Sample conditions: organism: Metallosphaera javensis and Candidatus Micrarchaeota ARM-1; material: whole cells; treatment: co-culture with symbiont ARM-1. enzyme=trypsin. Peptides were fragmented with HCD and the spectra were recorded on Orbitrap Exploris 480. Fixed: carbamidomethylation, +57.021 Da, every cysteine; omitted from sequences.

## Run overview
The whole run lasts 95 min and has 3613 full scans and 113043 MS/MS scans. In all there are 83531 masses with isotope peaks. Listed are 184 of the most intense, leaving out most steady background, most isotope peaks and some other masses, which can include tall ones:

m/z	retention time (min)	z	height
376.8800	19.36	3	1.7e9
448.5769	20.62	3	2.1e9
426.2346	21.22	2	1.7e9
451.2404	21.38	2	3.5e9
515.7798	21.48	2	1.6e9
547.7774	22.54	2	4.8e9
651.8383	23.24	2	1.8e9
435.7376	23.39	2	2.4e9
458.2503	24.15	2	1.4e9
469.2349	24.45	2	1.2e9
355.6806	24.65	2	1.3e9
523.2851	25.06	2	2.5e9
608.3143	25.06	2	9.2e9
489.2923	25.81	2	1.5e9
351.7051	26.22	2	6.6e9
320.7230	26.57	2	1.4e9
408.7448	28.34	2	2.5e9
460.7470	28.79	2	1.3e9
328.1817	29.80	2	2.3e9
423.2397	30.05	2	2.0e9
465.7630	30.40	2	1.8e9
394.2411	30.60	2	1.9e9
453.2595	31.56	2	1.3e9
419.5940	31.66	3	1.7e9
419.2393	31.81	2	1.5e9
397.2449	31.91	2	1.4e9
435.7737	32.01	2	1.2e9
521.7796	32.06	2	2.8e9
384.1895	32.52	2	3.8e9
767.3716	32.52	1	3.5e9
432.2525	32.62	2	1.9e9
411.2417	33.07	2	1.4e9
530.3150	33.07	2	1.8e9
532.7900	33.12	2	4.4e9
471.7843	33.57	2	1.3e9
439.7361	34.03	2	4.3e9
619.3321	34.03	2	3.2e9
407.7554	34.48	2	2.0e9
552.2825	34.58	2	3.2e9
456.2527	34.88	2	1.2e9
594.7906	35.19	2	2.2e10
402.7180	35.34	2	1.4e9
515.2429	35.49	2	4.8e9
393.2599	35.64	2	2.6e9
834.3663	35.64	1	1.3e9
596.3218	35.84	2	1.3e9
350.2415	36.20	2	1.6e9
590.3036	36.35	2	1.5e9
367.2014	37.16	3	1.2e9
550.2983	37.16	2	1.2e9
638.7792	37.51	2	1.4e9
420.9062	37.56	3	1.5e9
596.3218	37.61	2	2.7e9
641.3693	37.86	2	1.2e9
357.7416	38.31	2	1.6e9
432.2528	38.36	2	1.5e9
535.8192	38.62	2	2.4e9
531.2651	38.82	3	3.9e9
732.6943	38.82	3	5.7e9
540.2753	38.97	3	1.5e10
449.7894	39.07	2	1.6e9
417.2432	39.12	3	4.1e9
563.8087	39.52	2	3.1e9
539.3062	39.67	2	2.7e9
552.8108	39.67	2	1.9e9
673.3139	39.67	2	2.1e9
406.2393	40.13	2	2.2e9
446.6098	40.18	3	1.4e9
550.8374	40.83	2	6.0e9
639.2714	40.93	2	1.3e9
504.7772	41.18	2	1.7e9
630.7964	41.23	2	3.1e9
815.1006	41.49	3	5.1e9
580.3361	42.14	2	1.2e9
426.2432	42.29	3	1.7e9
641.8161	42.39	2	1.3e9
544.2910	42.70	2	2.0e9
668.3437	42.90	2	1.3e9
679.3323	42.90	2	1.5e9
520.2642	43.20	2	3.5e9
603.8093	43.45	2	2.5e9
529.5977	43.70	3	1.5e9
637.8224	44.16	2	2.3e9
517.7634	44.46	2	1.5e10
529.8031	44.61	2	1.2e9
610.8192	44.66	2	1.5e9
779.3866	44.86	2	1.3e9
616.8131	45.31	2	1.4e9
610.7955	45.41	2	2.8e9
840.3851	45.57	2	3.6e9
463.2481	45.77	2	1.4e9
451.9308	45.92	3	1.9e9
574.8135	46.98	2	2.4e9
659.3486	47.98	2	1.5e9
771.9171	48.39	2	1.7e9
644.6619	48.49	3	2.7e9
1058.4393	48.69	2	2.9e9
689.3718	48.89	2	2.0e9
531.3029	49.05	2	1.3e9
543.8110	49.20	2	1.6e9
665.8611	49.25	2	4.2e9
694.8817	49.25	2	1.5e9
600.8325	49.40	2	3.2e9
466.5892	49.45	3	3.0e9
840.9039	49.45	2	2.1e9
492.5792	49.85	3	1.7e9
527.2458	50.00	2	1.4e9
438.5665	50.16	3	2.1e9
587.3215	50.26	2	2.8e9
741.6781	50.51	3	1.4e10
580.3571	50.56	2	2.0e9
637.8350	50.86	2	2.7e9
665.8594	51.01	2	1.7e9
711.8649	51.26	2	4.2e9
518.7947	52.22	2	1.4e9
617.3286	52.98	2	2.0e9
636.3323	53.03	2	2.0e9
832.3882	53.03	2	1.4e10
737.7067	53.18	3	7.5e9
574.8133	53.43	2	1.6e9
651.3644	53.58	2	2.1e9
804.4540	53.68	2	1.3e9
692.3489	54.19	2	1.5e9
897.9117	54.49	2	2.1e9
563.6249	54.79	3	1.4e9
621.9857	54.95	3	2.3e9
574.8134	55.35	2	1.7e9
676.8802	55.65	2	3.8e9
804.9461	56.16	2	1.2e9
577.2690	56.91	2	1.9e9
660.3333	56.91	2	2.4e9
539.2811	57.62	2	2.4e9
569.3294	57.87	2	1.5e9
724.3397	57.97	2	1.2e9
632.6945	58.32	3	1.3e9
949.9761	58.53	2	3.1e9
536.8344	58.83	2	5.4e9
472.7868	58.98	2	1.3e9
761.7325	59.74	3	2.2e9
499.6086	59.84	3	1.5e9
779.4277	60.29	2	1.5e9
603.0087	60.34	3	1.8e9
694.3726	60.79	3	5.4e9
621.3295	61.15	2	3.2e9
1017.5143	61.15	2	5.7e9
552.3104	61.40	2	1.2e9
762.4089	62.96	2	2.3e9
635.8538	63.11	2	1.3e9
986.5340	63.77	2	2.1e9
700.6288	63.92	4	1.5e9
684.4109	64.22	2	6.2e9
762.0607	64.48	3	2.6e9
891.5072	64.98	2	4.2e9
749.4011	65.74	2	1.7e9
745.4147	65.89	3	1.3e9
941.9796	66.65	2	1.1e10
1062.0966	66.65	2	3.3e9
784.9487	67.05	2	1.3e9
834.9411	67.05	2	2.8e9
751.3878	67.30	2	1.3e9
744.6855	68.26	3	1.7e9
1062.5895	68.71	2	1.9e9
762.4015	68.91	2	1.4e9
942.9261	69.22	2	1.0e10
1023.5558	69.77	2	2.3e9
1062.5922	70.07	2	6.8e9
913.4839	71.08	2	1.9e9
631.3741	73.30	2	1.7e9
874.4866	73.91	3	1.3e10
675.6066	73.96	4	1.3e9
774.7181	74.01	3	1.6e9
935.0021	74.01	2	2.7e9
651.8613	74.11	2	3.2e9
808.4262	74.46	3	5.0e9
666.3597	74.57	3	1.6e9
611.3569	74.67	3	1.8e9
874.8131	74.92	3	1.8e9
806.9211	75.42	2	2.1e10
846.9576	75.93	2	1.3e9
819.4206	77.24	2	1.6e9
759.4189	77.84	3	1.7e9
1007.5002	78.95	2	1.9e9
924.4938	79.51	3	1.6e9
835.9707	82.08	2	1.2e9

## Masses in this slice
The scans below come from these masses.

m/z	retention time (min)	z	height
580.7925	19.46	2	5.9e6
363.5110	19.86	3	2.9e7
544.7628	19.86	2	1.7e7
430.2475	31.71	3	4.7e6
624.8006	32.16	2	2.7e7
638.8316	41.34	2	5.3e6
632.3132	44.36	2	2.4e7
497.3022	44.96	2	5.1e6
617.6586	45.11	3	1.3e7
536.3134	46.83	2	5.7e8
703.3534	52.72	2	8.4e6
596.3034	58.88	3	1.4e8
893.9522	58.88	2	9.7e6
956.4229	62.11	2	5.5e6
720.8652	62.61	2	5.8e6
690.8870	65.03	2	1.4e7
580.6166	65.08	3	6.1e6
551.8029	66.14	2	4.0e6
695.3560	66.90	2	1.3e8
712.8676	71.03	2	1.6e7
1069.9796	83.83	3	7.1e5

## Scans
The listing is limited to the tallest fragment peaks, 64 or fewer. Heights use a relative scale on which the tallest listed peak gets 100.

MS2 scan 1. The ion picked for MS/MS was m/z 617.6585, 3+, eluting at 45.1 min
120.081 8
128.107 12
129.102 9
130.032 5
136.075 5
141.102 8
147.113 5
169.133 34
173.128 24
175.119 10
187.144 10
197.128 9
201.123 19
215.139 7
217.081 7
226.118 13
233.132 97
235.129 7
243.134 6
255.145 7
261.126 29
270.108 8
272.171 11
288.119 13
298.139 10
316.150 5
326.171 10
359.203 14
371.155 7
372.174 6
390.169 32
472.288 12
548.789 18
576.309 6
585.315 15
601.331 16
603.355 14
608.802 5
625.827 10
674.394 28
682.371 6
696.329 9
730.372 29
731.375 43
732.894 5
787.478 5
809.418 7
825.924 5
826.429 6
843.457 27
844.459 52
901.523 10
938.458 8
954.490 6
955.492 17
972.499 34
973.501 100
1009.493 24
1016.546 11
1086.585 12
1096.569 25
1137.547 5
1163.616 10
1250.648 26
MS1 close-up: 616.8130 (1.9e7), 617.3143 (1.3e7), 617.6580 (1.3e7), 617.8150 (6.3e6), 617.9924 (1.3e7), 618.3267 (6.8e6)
Assignments:
y1 +K	147.11
y5	603.36
y6 +A	674.39
y7 +I	787.48
y8 +N	901.52
y9 +D	1016.55
y10 +F	1163.62
y11 +S	1250.65
y11^2	625.83
y12^2 +I	682.37
y13^2 +T	732.89
y15^2 +DA	825.92
b2 +VT	201.12
b3 +D	316.15
y1-H2O	129.10
b3-H2O	298.14
a2	173.13
internal TDA-H2O	270.11
internal TDA	288.12
F immonium	120.08
y15^2+i	826.43
Sequences that fit:
#1 VTDATISFDNIASVNRK: confident

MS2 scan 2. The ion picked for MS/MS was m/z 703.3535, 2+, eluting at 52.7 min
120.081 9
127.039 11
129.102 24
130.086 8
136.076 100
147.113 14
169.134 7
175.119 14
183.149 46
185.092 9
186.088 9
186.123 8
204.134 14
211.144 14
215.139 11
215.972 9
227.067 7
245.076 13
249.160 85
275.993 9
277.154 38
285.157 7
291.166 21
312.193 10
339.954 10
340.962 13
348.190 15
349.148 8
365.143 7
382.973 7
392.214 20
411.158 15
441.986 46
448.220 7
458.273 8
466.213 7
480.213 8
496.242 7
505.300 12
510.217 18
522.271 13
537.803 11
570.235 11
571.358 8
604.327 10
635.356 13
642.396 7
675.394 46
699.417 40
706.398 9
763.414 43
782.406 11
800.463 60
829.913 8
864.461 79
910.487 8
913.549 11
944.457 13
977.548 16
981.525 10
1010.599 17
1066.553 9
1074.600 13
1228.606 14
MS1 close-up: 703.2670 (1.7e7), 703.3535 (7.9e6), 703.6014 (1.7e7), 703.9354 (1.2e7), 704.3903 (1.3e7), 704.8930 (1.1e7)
Assignments:
y1 +R	175.12
y4 +SLM(ox)	522.27
y5 +L	635.36
y6 +A	706.40
y7 +G	763.41
y8 +T	864.46
y9 +I	977.55
y10 +P	1074.60
y10^2	537.80
b2 +ED	245.08
y4-CH4SO	458.27
y5-CH4SO	571.36
y6-CH4SO	642.40
y7-CH4SO	699.42
y8-CH4SO	800.46
y9-CH4SO	913.55
y10-CH4SO	1010.60
b2-H2O	227.07
internal PIT	312.19
Sequences that fit:
#1 EDSPITGALSLM(ox)R: confident

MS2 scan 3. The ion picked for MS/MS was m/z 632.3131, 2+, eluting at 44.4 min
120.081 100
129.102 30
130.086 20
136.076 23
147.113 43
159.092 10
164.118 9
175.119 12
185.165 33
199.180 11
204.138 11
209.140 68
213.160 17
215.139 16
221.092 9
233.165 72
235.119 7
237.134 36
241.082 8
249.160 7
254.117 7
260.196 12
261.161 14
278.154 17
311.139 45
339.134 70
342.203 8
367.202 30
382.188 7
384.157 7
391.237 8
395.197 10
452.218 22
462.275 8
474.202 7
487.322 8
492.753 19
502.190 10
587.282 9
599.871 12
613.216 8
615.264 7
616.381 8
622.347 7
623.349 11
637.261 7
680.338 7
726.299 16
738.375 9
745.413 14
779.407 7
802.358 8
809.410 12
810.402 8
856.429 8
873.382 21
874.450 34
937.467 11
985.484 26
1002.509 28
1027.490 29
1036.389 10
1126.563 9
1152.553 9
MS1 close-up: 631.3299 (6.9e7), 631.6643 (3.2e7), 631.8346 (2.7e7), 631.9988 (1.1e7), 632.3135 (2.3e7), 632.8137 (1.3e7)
Assignments:
y1 +K	147.11
y2 +M	278.15
y3 +L	391.24
y4 +A	462.28
y8	1027.49
y9 +V	1126.56
b2 +HV	237.13
b6	802.36
b7 +A	873.38
y1-H2O	129.10
y1-NH3	130.09
b3-H2O	382.19
a2	209.14
internal DTWA	474.20
Y immonium	136.08
W immonium	159.09
Sequences that fit:
#1 HVYDTWALMK: probable
Looks chimeric with: FLQEEENIIK [z=2] - y2 260.20, b2 261.16, y4 487.32, y6 745.41, y7 874.45, y8 1002.51

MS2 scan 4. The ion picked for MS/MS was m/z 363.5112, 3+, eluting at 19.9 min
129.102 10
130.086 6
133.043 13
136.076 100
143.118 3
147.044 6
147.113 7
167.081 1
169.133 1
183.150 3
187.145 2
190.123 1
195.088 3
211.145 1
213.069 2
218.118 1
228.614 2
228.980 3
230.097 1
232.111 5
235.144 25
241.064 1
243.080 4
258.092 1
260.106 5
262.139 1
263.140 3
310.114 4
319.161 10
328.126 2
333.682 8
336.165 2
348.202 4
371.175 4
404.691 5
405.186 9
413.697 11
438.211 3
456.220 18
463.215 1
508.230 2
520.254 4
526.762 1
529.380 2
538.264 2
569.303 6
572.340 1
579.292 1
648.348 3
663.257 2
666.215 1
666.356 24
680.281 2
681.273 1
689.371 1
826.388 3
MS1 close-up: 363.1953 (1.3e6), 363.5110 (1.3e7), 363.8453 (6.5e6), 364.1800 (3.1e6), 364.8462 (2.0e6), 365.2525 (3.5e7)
Assignments:
y1 +K	147.11
y2 +D	262.14
y3 +G	319.16
y4 +H	456.22
y4^2	228.61
y5 +I	569.30
y6 +P	666.36
y6^2	333.68
y7 +C	826.39
y7^2	413.70
b2 +YV	263.14
y1-H2O	129.10
y1-NH3	130.09
y4-H2O	438.21
y6-H2O	648.35
y7-H2O^2	404.69
a2	235.14
internal PI-CO	183.15
internal HG	195.09
internal PI	211.15
internal CP-CO	230.10
internal VC-CO	232.11
internal CP	258.09
internal VC	260.11
internal HGD	310.11
internal PIH	348.20
internal CPI	371.18
internal CPIH	508.23
internal PIHGD	520.25
C(cam) immonium	133.04
Y immonium	136.08
Sequences that fit:
#1 YVCPIHGDK: confident

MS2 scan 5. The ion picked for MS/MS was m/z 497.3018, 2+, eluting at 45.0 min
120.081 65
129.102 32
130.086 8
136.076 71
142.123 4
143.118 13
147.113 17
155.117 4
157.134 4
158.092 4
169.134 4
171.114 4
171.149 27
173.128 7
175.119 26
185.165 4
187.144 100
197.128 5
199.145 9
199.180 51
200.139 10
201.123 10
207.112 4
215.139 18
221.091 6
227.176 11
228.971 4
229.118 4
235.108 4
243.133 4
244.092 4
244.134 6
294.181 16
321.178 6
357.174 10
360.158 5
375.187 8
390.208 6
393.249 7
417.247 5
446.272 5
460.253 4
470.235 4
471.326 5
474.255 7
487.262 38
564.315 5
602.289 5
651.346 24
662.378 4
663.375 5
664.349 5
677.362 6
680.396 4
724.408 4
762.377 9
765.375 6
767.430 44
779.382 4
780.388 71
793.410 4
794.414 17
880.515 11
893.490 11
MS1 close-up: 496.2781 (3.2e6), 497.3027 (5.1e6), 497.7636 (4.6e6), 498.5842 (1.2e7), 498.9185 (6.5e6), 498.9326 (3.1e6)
Assignments:
y1 +K	147.11
y2 +F	294.18
y3 +V	393.25
y6 +SSL	680.40
y7 +S	767.43
y8 +I	880.52
b2 +II	227.18
y1-H2O	129.10
y1-NH3	130.09
y6-NH3	663.38
a2	199.18
internal ISSS	375.19
F immonium	120.08
Sequences that fit:
#1 IISSSLVFK: confident

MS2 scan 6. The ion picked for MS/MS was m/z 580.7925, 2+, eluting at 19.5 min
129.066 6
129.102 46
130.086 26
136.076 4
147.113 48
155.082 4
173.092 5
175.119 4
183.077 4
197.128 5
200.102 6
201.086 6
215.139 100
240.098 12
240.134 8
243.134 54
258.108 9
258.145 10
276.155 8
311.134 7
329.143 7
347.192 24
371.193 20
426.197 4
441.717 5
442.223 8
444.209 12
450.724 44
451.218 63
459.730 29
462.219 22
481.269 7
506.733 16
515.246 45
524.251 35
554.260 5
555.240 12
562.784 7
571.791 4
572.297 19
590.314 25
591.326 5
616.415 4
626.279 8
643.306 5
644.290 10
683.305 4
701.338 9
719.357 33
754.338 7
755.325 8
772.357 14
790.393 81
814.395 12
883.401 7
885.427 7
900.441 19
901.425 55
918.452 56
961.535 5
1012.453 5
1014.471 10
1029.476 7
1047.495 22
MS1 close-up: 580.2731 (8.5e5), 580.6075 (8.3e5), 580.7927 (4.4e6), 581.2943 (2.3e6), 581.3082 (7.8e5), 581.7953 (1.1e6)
Assignments:
y1 +K	147.11
y2 +E	276.16
y3 +A	347.19
y4 +D	462.22
y5 +K	590.31
y6 +E	719.36
y7 +A	790.39
y8 +Q	918.45
y8^2	459.73
y9 +E	1047.50
y9^2	524.25
b2 +LE	243.13
b3 +Q	371.19
b7	814.40
b8 +A	885.43
b9 +E	1014.47
y1-H2O	129.10
y1-NH3	130.09
y2-H2O	258.15
y4-H2O	444.21
y8-H2O	900.44
y8-NH3	901.43
y8-H2O^2	450.72
y8-NH3^2	451.22
y9-H2O	1029.48
y9-H2O^2	515.25
a2	215.14
precursor-H2O^2	571.79
internal AE-CO	173.09
internal AE-H2O	183.08
internal QA	200.10
internal AE	201.09
internal EQ-H2O	240.10
internal EQ	258.11
internal EQA-H2O	311.13
internal EQA	329.14
Sequences that fit:
#1 LEQAEKDAEK: confident

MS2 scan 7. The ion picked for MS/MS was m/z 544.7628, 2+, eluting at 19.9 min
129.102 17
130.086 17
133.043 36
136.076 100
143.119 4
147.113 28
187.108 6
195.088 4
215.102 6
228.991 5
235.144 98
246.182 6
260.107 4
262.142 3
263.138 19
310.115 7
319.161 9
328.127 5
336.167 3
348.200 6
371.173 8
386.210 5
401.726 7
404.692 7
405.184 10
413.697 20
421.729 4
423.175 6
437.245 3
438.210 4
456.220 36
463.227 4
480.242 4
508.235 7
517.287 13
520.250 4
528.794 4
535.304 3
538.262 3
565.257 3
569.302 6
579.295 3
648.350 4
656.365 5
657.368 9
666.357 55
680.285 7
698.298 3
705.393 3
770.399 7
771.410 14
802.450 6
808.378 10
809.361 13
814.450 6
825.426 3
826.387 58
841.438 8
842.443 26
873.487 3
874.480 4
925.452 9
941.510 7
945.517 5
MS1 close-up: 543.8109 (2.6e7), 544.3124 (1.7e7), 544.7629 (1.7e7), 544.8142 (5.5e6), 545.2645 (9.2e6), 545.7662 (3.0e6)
The same neutral mass as scan 4, in a different charge state and at about the same time. Shared peaks include that scan's y1, y2, y3, y4, y5, y6, y7 and y7^2.
Assignments:
y1 +K	147.11
y2 +D	262.14
y3 +G	319.16
y4 +H	456.22
y5 +I	569.30
y6 +P	666.36
y7 +C	826.39
y7^2	413.70
y8 +V	925.45
y8^2	463.23
b2 +YV	263.14
b3 +C	423.18
y1-H2O	129.10
y1-NH3	130.09
y4-H2O	438.21
y6-H2O	648.35
y7-H2O	808.38
y7-H2O^2	404.69
a2	235.14
internal HG	195.09
internal VC	260.11
internal HGD	310.12
internal PIH	348.20
internal CPI	371.17
internal CPIH	508.24
internal PIHGD	520.25
C(cam) immonium	133.04
Y immonium	136.08
Sequences that fit:
#1 YVCPIHGDK: confident

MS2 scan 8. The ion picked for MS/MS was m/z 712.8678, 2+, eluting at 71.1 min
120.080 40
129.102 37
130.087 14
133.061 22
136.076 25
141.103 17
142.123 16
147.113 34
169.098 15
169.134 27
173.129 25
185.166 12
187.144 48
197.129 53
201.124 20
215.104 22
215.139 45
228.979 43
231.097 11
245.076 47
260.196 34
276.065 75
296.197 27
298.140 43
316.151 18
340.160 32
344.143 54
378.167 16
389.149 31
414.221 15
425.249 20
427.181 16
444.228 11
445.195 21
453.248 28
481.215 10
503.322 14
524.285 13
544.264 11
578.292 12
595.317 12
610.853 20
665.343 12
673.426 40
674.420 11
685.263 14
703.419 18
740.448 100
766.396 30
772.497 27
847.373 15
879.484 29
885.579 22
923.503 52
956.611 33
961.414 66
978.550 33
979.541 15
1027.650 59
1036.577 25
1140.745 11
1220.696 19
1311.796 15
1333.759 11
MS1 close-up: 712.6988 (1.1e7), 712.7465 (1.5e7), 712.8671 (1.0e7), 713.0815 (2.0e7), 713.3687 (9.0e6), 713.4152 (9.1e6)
Assignments:
y1 +K	147.11
y2 +I	260.20
y7	703.42
y9 +GY	923.50
y10 +I	1036.58
b2 +DC	276.07
b3 +L	389.15
y1-H2O	129.10
y1-NH3	130.09
Y immonium	136.08
Sequences that fit:
#1 DCLIGYGAAMLIK: confident

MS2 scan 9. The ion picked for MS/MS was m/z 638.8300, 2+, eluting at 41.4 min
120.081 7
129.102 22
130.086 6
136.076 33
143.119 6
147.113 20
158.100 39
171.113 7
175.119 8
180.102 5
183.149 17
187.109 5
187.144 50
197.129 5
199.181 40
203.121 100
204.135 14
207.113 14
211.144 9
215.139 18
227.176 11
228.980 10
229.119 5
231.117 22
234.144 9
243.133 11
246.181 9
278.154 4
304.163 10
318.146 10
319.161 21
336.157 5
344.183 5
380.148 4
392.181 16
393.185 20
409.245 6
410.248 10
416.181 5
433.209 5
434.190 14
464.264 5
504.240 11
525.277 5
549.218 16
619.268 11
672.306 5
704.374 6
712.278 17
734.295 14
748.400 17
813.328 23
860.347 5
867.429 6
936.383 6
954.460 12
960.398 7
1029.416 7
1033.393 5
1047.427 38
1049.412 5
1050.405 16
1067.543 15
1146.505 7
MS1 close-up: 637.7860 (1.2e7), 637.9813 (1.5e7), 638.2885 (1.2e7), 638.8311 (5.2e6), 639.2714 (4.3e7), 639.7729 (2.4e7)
Assignments:
y1 +K	147.11
y2 +M	278.15
y8	748.40
b2 +LG	171.11
y1-H2O	129.10
y1-NH3	130.09
a2	143.12
Sequences that fit:
#1 LGSDGVGAASAIMK: probable

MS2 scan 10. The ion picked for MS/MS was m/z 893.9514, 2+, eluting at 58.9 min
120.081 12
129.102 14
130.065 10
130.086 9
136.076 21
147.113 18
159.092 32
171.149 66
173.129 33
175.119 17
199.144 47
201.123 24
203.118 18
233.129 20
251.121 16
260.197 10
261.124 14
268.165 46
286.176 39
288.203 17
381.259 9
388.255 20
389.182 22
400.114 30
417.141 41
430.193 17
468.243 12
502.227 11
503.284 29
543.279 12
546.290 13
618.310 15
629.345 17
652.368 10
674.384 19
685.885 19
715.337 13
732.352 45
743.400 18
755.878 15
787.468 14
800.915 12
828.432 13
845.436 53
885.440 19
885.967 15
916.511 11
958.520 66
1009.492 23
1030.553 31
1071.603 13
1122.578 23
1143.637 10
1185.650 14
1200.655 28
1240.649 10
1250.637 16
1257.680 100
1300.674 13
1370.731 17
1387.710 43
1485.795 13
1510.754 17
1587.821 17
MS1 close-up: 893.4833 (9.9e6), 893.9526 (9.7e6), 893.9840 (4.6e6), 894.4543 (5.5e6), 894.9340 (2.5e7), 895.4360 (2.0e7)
Assignments:
y1 +R	175.12
y2 +L	288.20
y4 +EE	546.29
y5 +K	674.38
y6 +I	787.47
y7 +E	916.51
y8 +N	1030.55
y9 +L	1143.64
y10 +G	1200.66
y11 +G	1257.68
y11^2	629.35
y12^2 +I	685.89
y13 +D	1485.80
y13^2	743.40
y14^2 +D	800.92
b3 +WDD	417.14
y11-NH3	1240.65
precursor-NH3^2	885.44
W immonium	159.09
Sequences that fit:
#1 WDDIGGLNEIKEELR: confident

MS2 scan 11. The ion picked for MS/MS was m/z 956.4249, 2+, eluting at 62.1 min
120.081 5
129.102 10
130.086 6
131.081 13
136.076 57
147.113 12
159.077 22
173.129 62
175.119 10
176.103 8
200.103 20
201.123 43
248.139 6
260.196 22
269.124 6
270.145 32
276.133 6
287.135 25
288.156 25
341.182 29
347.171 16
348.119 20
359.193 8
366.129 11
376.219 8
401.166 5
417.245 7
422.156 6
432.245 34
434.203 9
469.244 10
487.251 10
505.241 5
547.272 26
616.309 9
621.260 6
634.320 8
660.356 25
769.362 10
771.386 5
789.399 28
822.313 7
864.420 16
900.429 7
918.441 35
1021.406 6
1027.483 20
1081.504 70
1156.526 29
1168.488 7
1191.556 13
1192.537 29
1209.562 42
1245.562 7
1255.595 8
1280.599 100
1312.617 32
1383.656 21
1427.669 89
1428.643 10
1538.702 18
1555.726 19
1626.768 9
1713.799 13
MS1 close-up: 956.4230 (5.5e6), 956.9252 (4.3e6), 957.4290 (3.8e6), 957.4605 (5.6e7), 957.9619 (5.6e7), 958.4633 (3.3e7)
Assignments:
y1 +R	175.12
y3 +IE	417.25
y7	864.42
y8 +Y	1027.48
y9 +E	1156.53
y10 +V	1255.60
y11 +G	1312.62
y12 +A	1383.66
b3 +DSY	366.13
y2-NH3	287.14
y8-H2O^2	505.24
b3-H2O	348.12
F immonium	120.08
Y immonium	136.08
Sequences that fit:
#1 DSYYAGVEYGQFDIER: confident

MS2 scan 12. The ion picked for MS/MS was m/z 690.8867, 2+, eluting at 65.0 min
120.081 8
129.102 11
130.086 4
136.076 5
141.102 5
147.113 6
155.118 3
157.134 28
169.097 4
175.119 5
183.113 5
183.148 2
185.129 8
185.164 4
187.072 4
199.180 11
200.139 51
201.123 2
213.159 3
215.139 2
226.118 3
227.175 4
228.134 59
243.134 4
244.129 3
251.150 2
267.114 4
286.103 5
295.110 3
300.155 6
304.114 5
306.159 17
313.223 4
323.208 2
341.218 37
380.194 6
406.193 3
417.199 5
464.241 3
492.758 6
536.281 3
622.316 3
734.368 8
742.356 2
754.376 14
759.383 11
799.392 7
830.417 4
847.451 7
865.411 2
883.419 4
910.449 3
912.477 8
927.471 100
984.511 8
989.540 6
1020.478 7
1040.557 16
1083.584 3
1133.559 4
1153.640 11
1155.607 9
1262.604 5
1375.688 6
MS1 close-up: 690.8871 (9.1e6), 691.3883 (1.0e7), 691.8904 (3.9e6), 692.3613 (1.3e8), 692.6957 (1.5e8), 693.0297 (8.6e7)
Assignments:
y1 +R	175.12
y2 +M	306.16
y6	759.38
y6^2	380.19
y7 +A	830.42
y8 +P	927.47
y8^2	464.24
y9 +L	1040.56
y10 +L	1153.64
b2 +NI	228.13
b3 +L	341.22
y6-NH3	742.36
y8-NH3	910.45
b3-H2O	323.21
a2	200.14
a3	313.22
internal PA-CO	141.10
internal PA	169.10
internal IL-CO	199.18
internal IL	227.18
internal PAPLQD	622.32
Sequences that fit:
#1 NILLPAPLQDMR: confident

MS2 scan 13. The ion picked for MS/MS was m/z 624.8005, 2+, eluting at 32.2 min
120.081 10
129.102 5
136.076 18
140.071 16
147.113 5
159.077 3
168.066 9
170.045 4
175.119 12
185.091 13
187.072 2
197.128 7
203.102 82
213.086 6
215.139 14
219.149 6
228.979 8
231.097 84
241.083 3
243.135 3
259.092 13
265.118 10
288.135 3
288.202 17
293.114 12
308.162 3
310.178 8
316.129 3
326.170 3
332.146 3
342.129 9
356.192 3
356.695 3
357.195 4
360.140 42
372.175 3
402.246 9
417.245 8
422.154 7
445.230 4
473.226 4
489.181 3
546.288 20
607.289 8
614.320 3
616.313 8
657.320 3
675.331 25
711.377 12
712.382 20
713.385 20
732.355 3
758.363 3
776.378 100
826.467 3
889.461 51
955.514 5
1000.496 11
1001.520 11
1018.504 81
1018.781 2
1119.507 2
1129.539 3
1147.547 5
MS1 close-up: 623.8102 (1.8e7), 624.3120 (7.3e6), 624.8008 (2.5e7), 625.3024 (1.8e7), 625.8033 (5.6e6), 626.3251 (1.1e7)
Assignments: -
Sequences that fit: unidentified

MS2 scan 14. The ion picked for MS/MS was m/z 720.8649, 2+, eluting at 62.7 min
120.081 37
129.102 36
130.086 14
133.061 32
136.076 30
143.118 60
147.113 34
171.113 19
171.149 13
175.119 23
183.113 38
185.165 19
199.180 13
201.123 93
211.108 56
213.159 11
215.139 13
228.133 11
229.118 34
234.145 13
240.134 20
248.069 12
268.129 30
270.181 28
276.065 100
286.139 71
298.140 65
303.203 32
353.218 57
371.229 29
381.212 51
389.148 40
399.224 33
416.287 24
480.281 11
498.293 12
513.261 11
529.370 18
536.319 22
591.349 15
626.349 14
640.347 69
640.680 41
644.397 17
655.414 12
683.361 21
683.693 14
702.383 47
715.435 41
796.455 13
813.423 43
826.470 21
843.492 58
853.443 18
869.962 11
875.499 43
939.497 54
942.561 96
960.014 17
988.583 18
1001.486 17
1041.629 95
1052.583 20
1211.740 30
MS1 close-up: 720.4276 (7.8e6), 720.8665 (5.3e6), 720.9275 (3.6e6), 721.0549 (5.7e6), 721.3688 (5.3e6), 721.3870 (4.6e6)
Compared with scan 8, this peptide measures about 15.99 Da heavier. The peaks in common include scan 8's b2, b3 and y1. Moved by the same mass: scan 8's y9 to 939.50, y10 to 1052.58.
Assignments:
y1 +K	147.11
y5	591.35
y9	939.50
y10 +I	1052.58
b2 +DC	276.07
b3 +L	389.15
y1-H2O	129.10
y1-NH3	130.09
y7-CH4SO	655.41
y7-NH3	702.38
y9-CH4SO	875.50
y10-CH4SO	988.58
a2	248.07
Y immonium	136.08
Sequences that fit:
#1 DCLIGYGAAM(ox)LIK: probable
Looks chimeric with: EVGIVVQADLIGVK [z=2] - b2 229.12, b3 286.14, y3 303.20, b4 399.22, y4 416.29, b5 498.29, y5 529.37, y6 644.40, y7 715.44, b8 796.46, y8 843.49, y9 942.56, y10 1041.63, y12 1211.74

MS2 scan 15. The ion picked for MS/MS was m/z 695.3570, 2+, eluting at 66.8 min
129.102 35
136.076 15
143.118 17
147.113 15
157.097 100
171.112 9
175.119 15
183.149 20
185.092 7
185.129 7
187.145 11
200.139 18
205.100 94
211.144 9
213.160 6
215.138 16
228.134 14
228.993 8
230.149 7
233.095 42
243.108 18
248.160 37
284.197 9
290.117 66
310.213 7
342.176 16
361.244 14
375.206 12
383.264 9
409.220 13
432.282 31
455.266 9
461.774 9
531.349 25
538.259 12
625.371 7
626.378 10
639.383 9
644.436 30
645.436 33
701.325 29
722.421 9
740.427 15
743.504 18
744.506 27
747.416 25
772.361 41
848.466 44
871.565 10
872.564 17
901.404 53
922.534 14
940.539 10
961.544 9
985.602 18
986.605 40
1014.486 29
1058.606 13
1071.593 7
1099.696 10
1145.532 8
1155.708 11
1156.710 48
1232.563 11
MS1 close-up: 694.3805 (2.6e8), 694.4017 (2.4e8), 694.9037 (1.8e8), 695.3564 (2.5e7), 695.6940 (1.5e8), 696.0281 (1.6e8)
Against scan 2, this peptide measures about 15.99 Da lighter. The peaks in common include that scan's y1. Moved by the same mass: scan 2's y7 to 747.42, y8 to 848.47, y9 to 961.54, y10 to 1058.61.
Assignments:
y1 +R	175.12
y7	747.42
y8 +T	848.47
y9 +I	961.54
y10 +P	1058.61
Sequences that fit:
#1 EDSPITGALSLMR: probable
Looks chimeric with: TMGLNQVIVAITK [z=2] - y1 147.11, b2 233.10, y2 248.16, b3 290.12, y3 361.24, y4 432.28, y5 531.35, y6 644.44, y7 743.50, y8 871.57, y9 985.60, y11 1155.71

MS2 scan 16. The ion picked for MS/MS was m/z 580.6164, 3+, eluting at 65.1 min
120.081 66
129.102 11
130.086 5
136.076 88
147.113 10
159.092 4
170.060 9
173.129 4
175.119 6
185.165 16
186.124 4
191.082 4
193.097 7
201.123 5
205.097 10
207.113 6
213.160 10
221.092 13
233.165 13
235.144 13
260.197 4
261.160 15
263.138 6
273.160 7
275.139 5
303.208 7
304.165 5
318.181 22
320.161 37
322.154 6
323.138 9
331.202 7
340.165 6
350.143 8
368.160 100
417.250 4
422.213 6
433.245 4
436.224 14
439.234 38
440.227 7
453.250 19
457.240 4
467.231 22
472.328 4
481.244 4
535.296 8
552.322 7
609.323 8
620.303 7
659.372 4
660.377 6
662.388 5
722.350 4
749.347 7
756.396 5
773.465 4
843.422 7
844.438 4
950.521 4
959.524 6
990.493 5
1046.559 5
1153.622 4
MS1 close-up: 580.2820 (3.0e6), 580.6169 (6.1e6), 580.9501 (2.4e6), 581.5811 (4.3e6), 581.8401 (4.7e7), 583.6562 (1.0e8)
Assignments:
y1 +K	147.11
y2 +L	260.20
y5 +SDF	609.32
y6 +F	756.40
y7 +S	843.42
y7^2	422.21
y8 +F	990.49
b4	457.24
b5 +Y	620.30
b6 +E	749.35
y1-H2O	129.10
y1-NH3	130.09
b4-H2O	439.23
F immonium	120.08
Y immonium	136.08
Sequences that fit:
#1 KDVNYEFSFSDFLK with an M+1 precursor: confident

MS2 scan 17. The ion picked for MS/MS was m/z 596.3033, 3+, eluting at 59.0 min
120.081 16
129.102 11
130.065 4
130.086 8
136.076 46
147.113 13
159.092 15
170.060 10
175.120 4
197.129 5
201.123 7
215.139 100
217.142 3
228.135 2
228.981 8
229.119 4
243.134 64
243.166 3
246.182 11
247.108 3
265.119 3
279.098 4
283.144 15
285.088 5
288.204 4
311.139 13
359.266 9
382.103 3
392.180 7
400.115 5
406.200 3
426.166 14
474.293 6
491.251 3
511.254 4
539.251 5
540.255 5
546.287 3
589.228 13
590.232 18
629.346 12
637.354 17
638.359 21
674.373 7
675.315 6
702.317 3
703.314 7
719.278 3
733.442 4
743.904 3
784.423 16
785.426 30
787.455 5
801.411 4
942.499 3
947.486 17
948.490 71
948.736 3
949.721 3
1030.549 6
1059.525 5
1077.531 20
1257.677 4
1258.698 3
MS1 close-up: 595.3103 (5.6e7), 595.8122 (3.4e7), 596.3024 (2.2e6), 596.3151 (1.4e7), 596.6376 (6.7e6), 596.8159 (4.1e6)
The same neutral mass as scan 10, at another charge and at about the same time. Recurring here: scan 10's y1, y2, y4, y5, y6, y8, y11 and y11^2.
Assignments:
y1 +R	175.12
y2 +L	288.20
y4 +EE	546.29
y5 +K	674.37
y6 +I	787.46
y8 +NE	1030.55
y11 +GGL	1257.68
y11^2	629.35
W immonium	159.09
Sequences that fit:
#1 WDDIGGLNEIKEELR: probable

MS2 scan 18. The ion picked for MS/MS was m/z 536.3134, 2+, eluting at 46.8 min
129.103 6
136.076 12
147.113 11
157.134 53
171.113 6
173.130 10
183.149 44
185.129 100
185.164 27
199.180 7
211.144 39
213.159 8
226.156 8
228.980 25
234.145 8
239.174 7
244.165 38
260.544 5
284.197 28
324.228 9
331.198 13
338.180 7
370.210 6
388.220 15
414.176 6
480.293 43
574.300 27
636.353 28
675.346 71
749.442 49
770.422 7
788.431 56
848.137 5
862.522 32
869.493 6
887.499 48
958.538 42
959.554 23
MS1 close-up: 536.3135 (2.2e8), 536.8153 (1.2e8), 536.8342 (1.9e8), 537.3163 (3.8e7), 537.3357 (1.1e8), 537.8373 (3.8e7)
Assignments:
y1 +K	147.11
y2 +P	244.17
y3 +S	331.20
y4 +G	388.22
y5 +W	574.30
y6 +T	675.35
y6^2	338.18
y7 +I	788.43
b2 +VA	171.11
b3 +I	284.20
y1-H2O	129.10
y2-H2O	226.16
y4-H2O	370.21
y7-H2O	770.42
Sequences that fit:
#1 VAIITWGSPK: confident

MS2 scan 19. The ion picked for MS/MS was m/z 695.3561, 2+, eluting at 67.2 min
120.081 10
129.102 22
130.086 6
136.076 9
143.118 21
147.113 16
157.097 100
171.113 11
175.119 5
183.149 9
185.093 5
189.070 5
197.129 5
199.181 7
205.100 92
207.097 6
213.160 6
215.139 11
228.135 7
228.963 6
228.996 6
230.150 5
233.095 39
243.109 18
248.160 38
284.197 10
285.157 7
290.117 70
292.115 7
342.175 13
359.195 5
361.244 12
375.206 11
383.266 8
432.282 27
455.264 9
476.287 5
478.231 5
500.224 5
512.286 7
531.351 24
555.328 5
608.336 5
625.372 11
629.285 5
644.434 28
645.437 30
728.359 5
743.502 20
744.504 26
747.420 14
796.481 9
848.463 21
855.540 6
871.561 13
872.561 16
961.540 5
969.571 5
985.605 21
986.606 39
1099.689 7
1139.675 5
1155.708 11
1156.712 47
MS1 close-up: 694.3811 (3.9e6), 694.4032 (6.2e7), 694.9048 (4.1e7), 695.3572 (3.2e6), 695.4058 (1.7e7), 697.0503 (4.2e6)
Same precursor as scan 15 and at about the same time. Recurring here: that scan's y1, y7, y8 and y9.
Assignments:
y1 +R	175.12
y7	747.42
y8 +T	848.46
y9 +I	961.54
Sequences that fit:
#1 EDSPITGALSLMR: probable
Looks chimeric with: TMGLNQVIVAITK [z=2] - y1 147.11, b2 233.10, y2 248.16, b3 290.12, y3 361.24, y4 432.28, y5 531.35, y6 644.43, y7 743.50, y8 871.56, y9 985.61, y11 1155.71

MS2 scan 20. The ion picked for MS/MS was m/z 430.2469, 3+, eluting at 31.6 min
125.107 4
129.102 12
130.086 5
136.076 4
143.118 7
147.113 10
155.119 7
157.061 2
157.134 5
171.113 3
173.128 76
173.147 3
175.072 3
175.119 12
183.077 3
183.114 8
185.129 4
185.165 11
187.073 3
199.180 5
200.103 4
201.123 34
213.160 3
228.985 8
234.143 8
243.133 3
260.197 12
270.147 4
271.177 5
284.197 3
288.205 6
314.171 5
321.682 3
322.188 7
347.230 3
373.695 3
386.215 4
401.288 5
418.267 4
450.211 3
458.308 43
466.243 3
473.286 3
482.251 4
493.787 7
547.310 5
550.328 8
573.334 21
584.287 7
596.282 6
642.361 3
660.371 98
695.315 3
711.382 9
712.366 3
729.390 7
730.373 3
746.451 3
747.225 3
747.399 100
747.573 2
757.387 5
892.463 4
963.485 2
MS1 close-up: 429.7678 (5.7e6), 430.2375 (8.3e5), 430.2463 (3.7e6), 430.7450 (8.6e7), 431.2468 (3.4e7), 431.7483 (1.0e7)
Assignments:
y1 +K	147.11
y2 +S	234.14
y3 +L	347.23
y8	892.46
y9 +A	963.49
y9^2	482.25
b2 +VI	213.16
y1-H2O	129.10
y1-NH3	130.09
a2	185.17
Y immonium	136.08
Sequences that fit:
#1 VIIATGHYSLSK: likely

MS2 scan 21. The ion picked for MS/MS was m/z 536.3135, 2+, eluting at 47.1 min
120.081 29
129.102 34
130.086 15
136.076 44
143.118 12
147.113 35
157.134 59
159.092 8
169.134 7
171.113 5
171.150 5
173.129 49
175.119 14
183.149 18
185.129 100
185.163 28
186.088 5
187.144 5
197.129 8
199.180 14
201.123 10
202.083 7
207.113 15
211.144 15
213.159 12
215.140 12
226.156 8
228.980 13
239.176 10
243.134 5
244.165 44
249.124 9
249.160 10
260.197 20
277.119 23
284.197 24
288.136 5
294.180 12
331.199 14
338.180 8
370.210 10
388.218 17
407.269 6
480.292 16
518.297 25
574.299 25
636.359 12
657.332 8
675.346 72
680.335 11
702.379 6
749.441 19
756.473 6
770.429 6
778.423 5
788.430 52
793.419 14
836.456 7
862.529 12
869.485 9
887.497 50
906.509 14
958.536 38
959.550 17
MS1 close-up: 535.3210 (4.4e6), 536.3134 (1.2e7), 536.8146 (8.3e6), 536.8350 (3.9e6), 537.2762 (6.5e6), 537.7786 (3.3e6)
The same precursor as scan 18 and at about the same time. Recurring here: scan 18's y1, y2, y3, y4, y5, y6, y6^2 and y7.
Assignments:
y1 +K	147.11
y2 +P	244.17
y3 +S	331.20
y4 +G	388.22
y5 +W	574.30
y6 +T	675.35
y6^2	338.18
y7 +I	788.43
b2 +VA	171.11
b3 +I	284.20
y1-H2O	129.10
y1-NH3	130.09
y2-H2O	226.16
y4-H2O	370.21
y6-H2O	657.33
a2	143.12
W immonium	159.09
Sequences that fit:
#1 VAIITWGSPK: confident

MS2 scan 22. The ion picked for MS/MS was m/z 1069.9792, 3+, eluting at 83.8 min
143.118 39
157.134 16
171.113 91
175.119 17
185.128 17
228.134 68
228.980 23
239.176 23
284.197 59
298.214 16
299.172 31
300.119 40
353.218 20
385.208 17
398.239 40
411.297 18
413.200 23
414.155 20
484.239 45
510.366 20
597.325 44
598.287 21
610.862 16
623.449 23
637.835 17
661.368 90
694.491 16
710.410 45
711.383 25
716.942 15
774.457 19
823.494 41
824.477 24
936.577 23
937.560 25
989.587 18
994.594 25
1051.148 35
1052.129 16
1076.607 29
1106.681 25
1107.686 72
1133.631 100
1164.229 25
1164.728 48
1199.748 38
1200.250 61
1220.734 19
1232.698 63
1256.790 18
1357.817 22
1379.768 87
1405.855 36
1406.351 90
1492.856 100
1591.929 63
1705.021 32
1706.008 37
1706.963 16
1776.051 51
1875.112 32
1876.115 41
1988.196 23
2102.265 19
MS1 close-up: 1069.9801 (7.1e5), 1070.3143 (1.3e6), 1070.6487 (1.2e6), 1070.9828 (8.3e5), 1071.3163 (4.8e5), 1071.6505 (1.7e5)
Assignments:
y1 +R	175.12
y5	661.37
y6 +I	774.46
y8 +SK	989.59
y9 +S	1076.61
y10 +G	1133.63
y11 +V	1232.70
y12 +F	1379.77
y13 +L	1492.86
y14 +V	1591.93
y15 +L	1705.02
y16 +A	1776.05
y17 +V	1875.11
y18 +I	1988.20
y18^2	994.59
y19^2 +I	1051.15
y20^2 +I	1107.69
y21^2 +I	1164.23
y22^2 +A	1199.75
y26^2	1405.86
b2 +VA	171.11
b3 +I	284.20
b4 +N	398.24
b12	1220.73
a2	143.12
internal AI-CO	157.13
internal AI	185.13
internal IN	228.13
internal IAI	298.21
internal AIN	299.17
internal PSD	300.12
internal IAII	411.30
internal PSDIA	484.24
internal PSDIAI	597.33
y21^2+i	1164.73
y22^2+i	1200.25
y26^2+i	1406.35
y17+i	1876.12
Sequences that fit:
#1 VAINPSDIAIIIIVALVLFVGSSKIPELFR: confident

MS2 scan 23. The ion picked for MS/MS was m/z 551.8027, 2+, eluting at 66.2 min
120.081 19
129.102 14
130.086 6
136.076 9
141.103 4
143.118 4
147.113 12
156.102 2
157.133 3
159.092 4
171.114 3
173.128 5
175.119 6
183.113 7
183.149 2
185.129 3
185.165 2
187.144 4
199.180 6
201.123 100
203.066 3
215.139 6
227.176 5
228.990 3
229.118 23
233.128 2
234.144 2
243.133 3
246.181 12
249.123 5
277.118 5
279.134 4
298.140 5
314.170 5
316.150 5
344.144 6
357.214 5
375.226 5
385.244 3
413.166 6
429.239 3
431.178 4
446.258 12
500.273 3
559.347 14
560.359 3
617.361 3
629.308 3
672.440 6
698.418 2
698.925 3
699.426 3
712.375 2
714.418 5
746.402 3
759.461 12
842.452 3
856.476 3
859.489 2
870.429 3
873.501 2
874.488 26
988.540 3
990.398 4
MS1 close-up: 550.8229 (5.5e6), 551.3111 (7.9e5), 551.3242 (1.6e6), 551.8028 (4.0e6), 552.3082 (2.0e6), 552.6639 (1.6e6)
Assignments:
y1 +K	147.11
y2 +V	246.18
y3 +E	375.23
y7	874.49
b2 +LD	229.12
b3 +K	357.21
y1-H2O	129.10
y1-NH3	130.09
y7-H2O	856.48
y7-NH3^2	429.24
a2	201.12
internal EI-CO	215.14
internal EI	243.13
internal KEIE	500.27
Sequences that fit:
#1 LDKEIEEVK: probable

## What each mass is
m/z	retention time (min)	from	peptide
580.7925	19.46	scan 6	LEQAEKDAEK
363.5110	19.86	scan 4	YVCPIHGDK
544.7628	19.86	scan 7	YVCPIHGDK
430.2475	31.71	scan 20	VIIATGHYSLSK (uncertain)
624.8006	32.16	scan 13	unknown
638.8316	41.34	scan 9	LGSDGVGAASAIMK
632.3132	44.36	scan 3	HVYDTWALMK
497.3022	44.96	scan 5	IISSSLVFK
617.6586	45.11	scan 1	VTDATISFDNIASVNRK
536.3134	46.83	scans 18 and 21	VAIITWGSPK
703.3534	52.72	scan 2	EDSPITGALSLM(ox)R
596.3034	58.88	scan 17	WDDIGGLNEIKEELR
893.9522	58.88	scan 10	WDDIGGLNEIKEELR
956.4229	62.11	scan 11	DSYYAGVEYGQFDIER
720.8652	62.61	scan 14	DCLIGYGAAM(ox)LIK
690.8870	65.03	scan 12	NILLPAPLQDMR
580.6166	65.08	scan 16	KDVNYEFSFSDFLK with an M+1 precursor
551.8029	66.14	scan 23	LDKEIEEVK
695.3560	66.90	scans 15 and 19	EDSPITGALSLMR
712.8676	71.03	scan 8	DCLIGYGAAMLIK
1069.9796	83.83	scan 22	VAINPSDIAIIIIVALVLFVGSSKIPELFR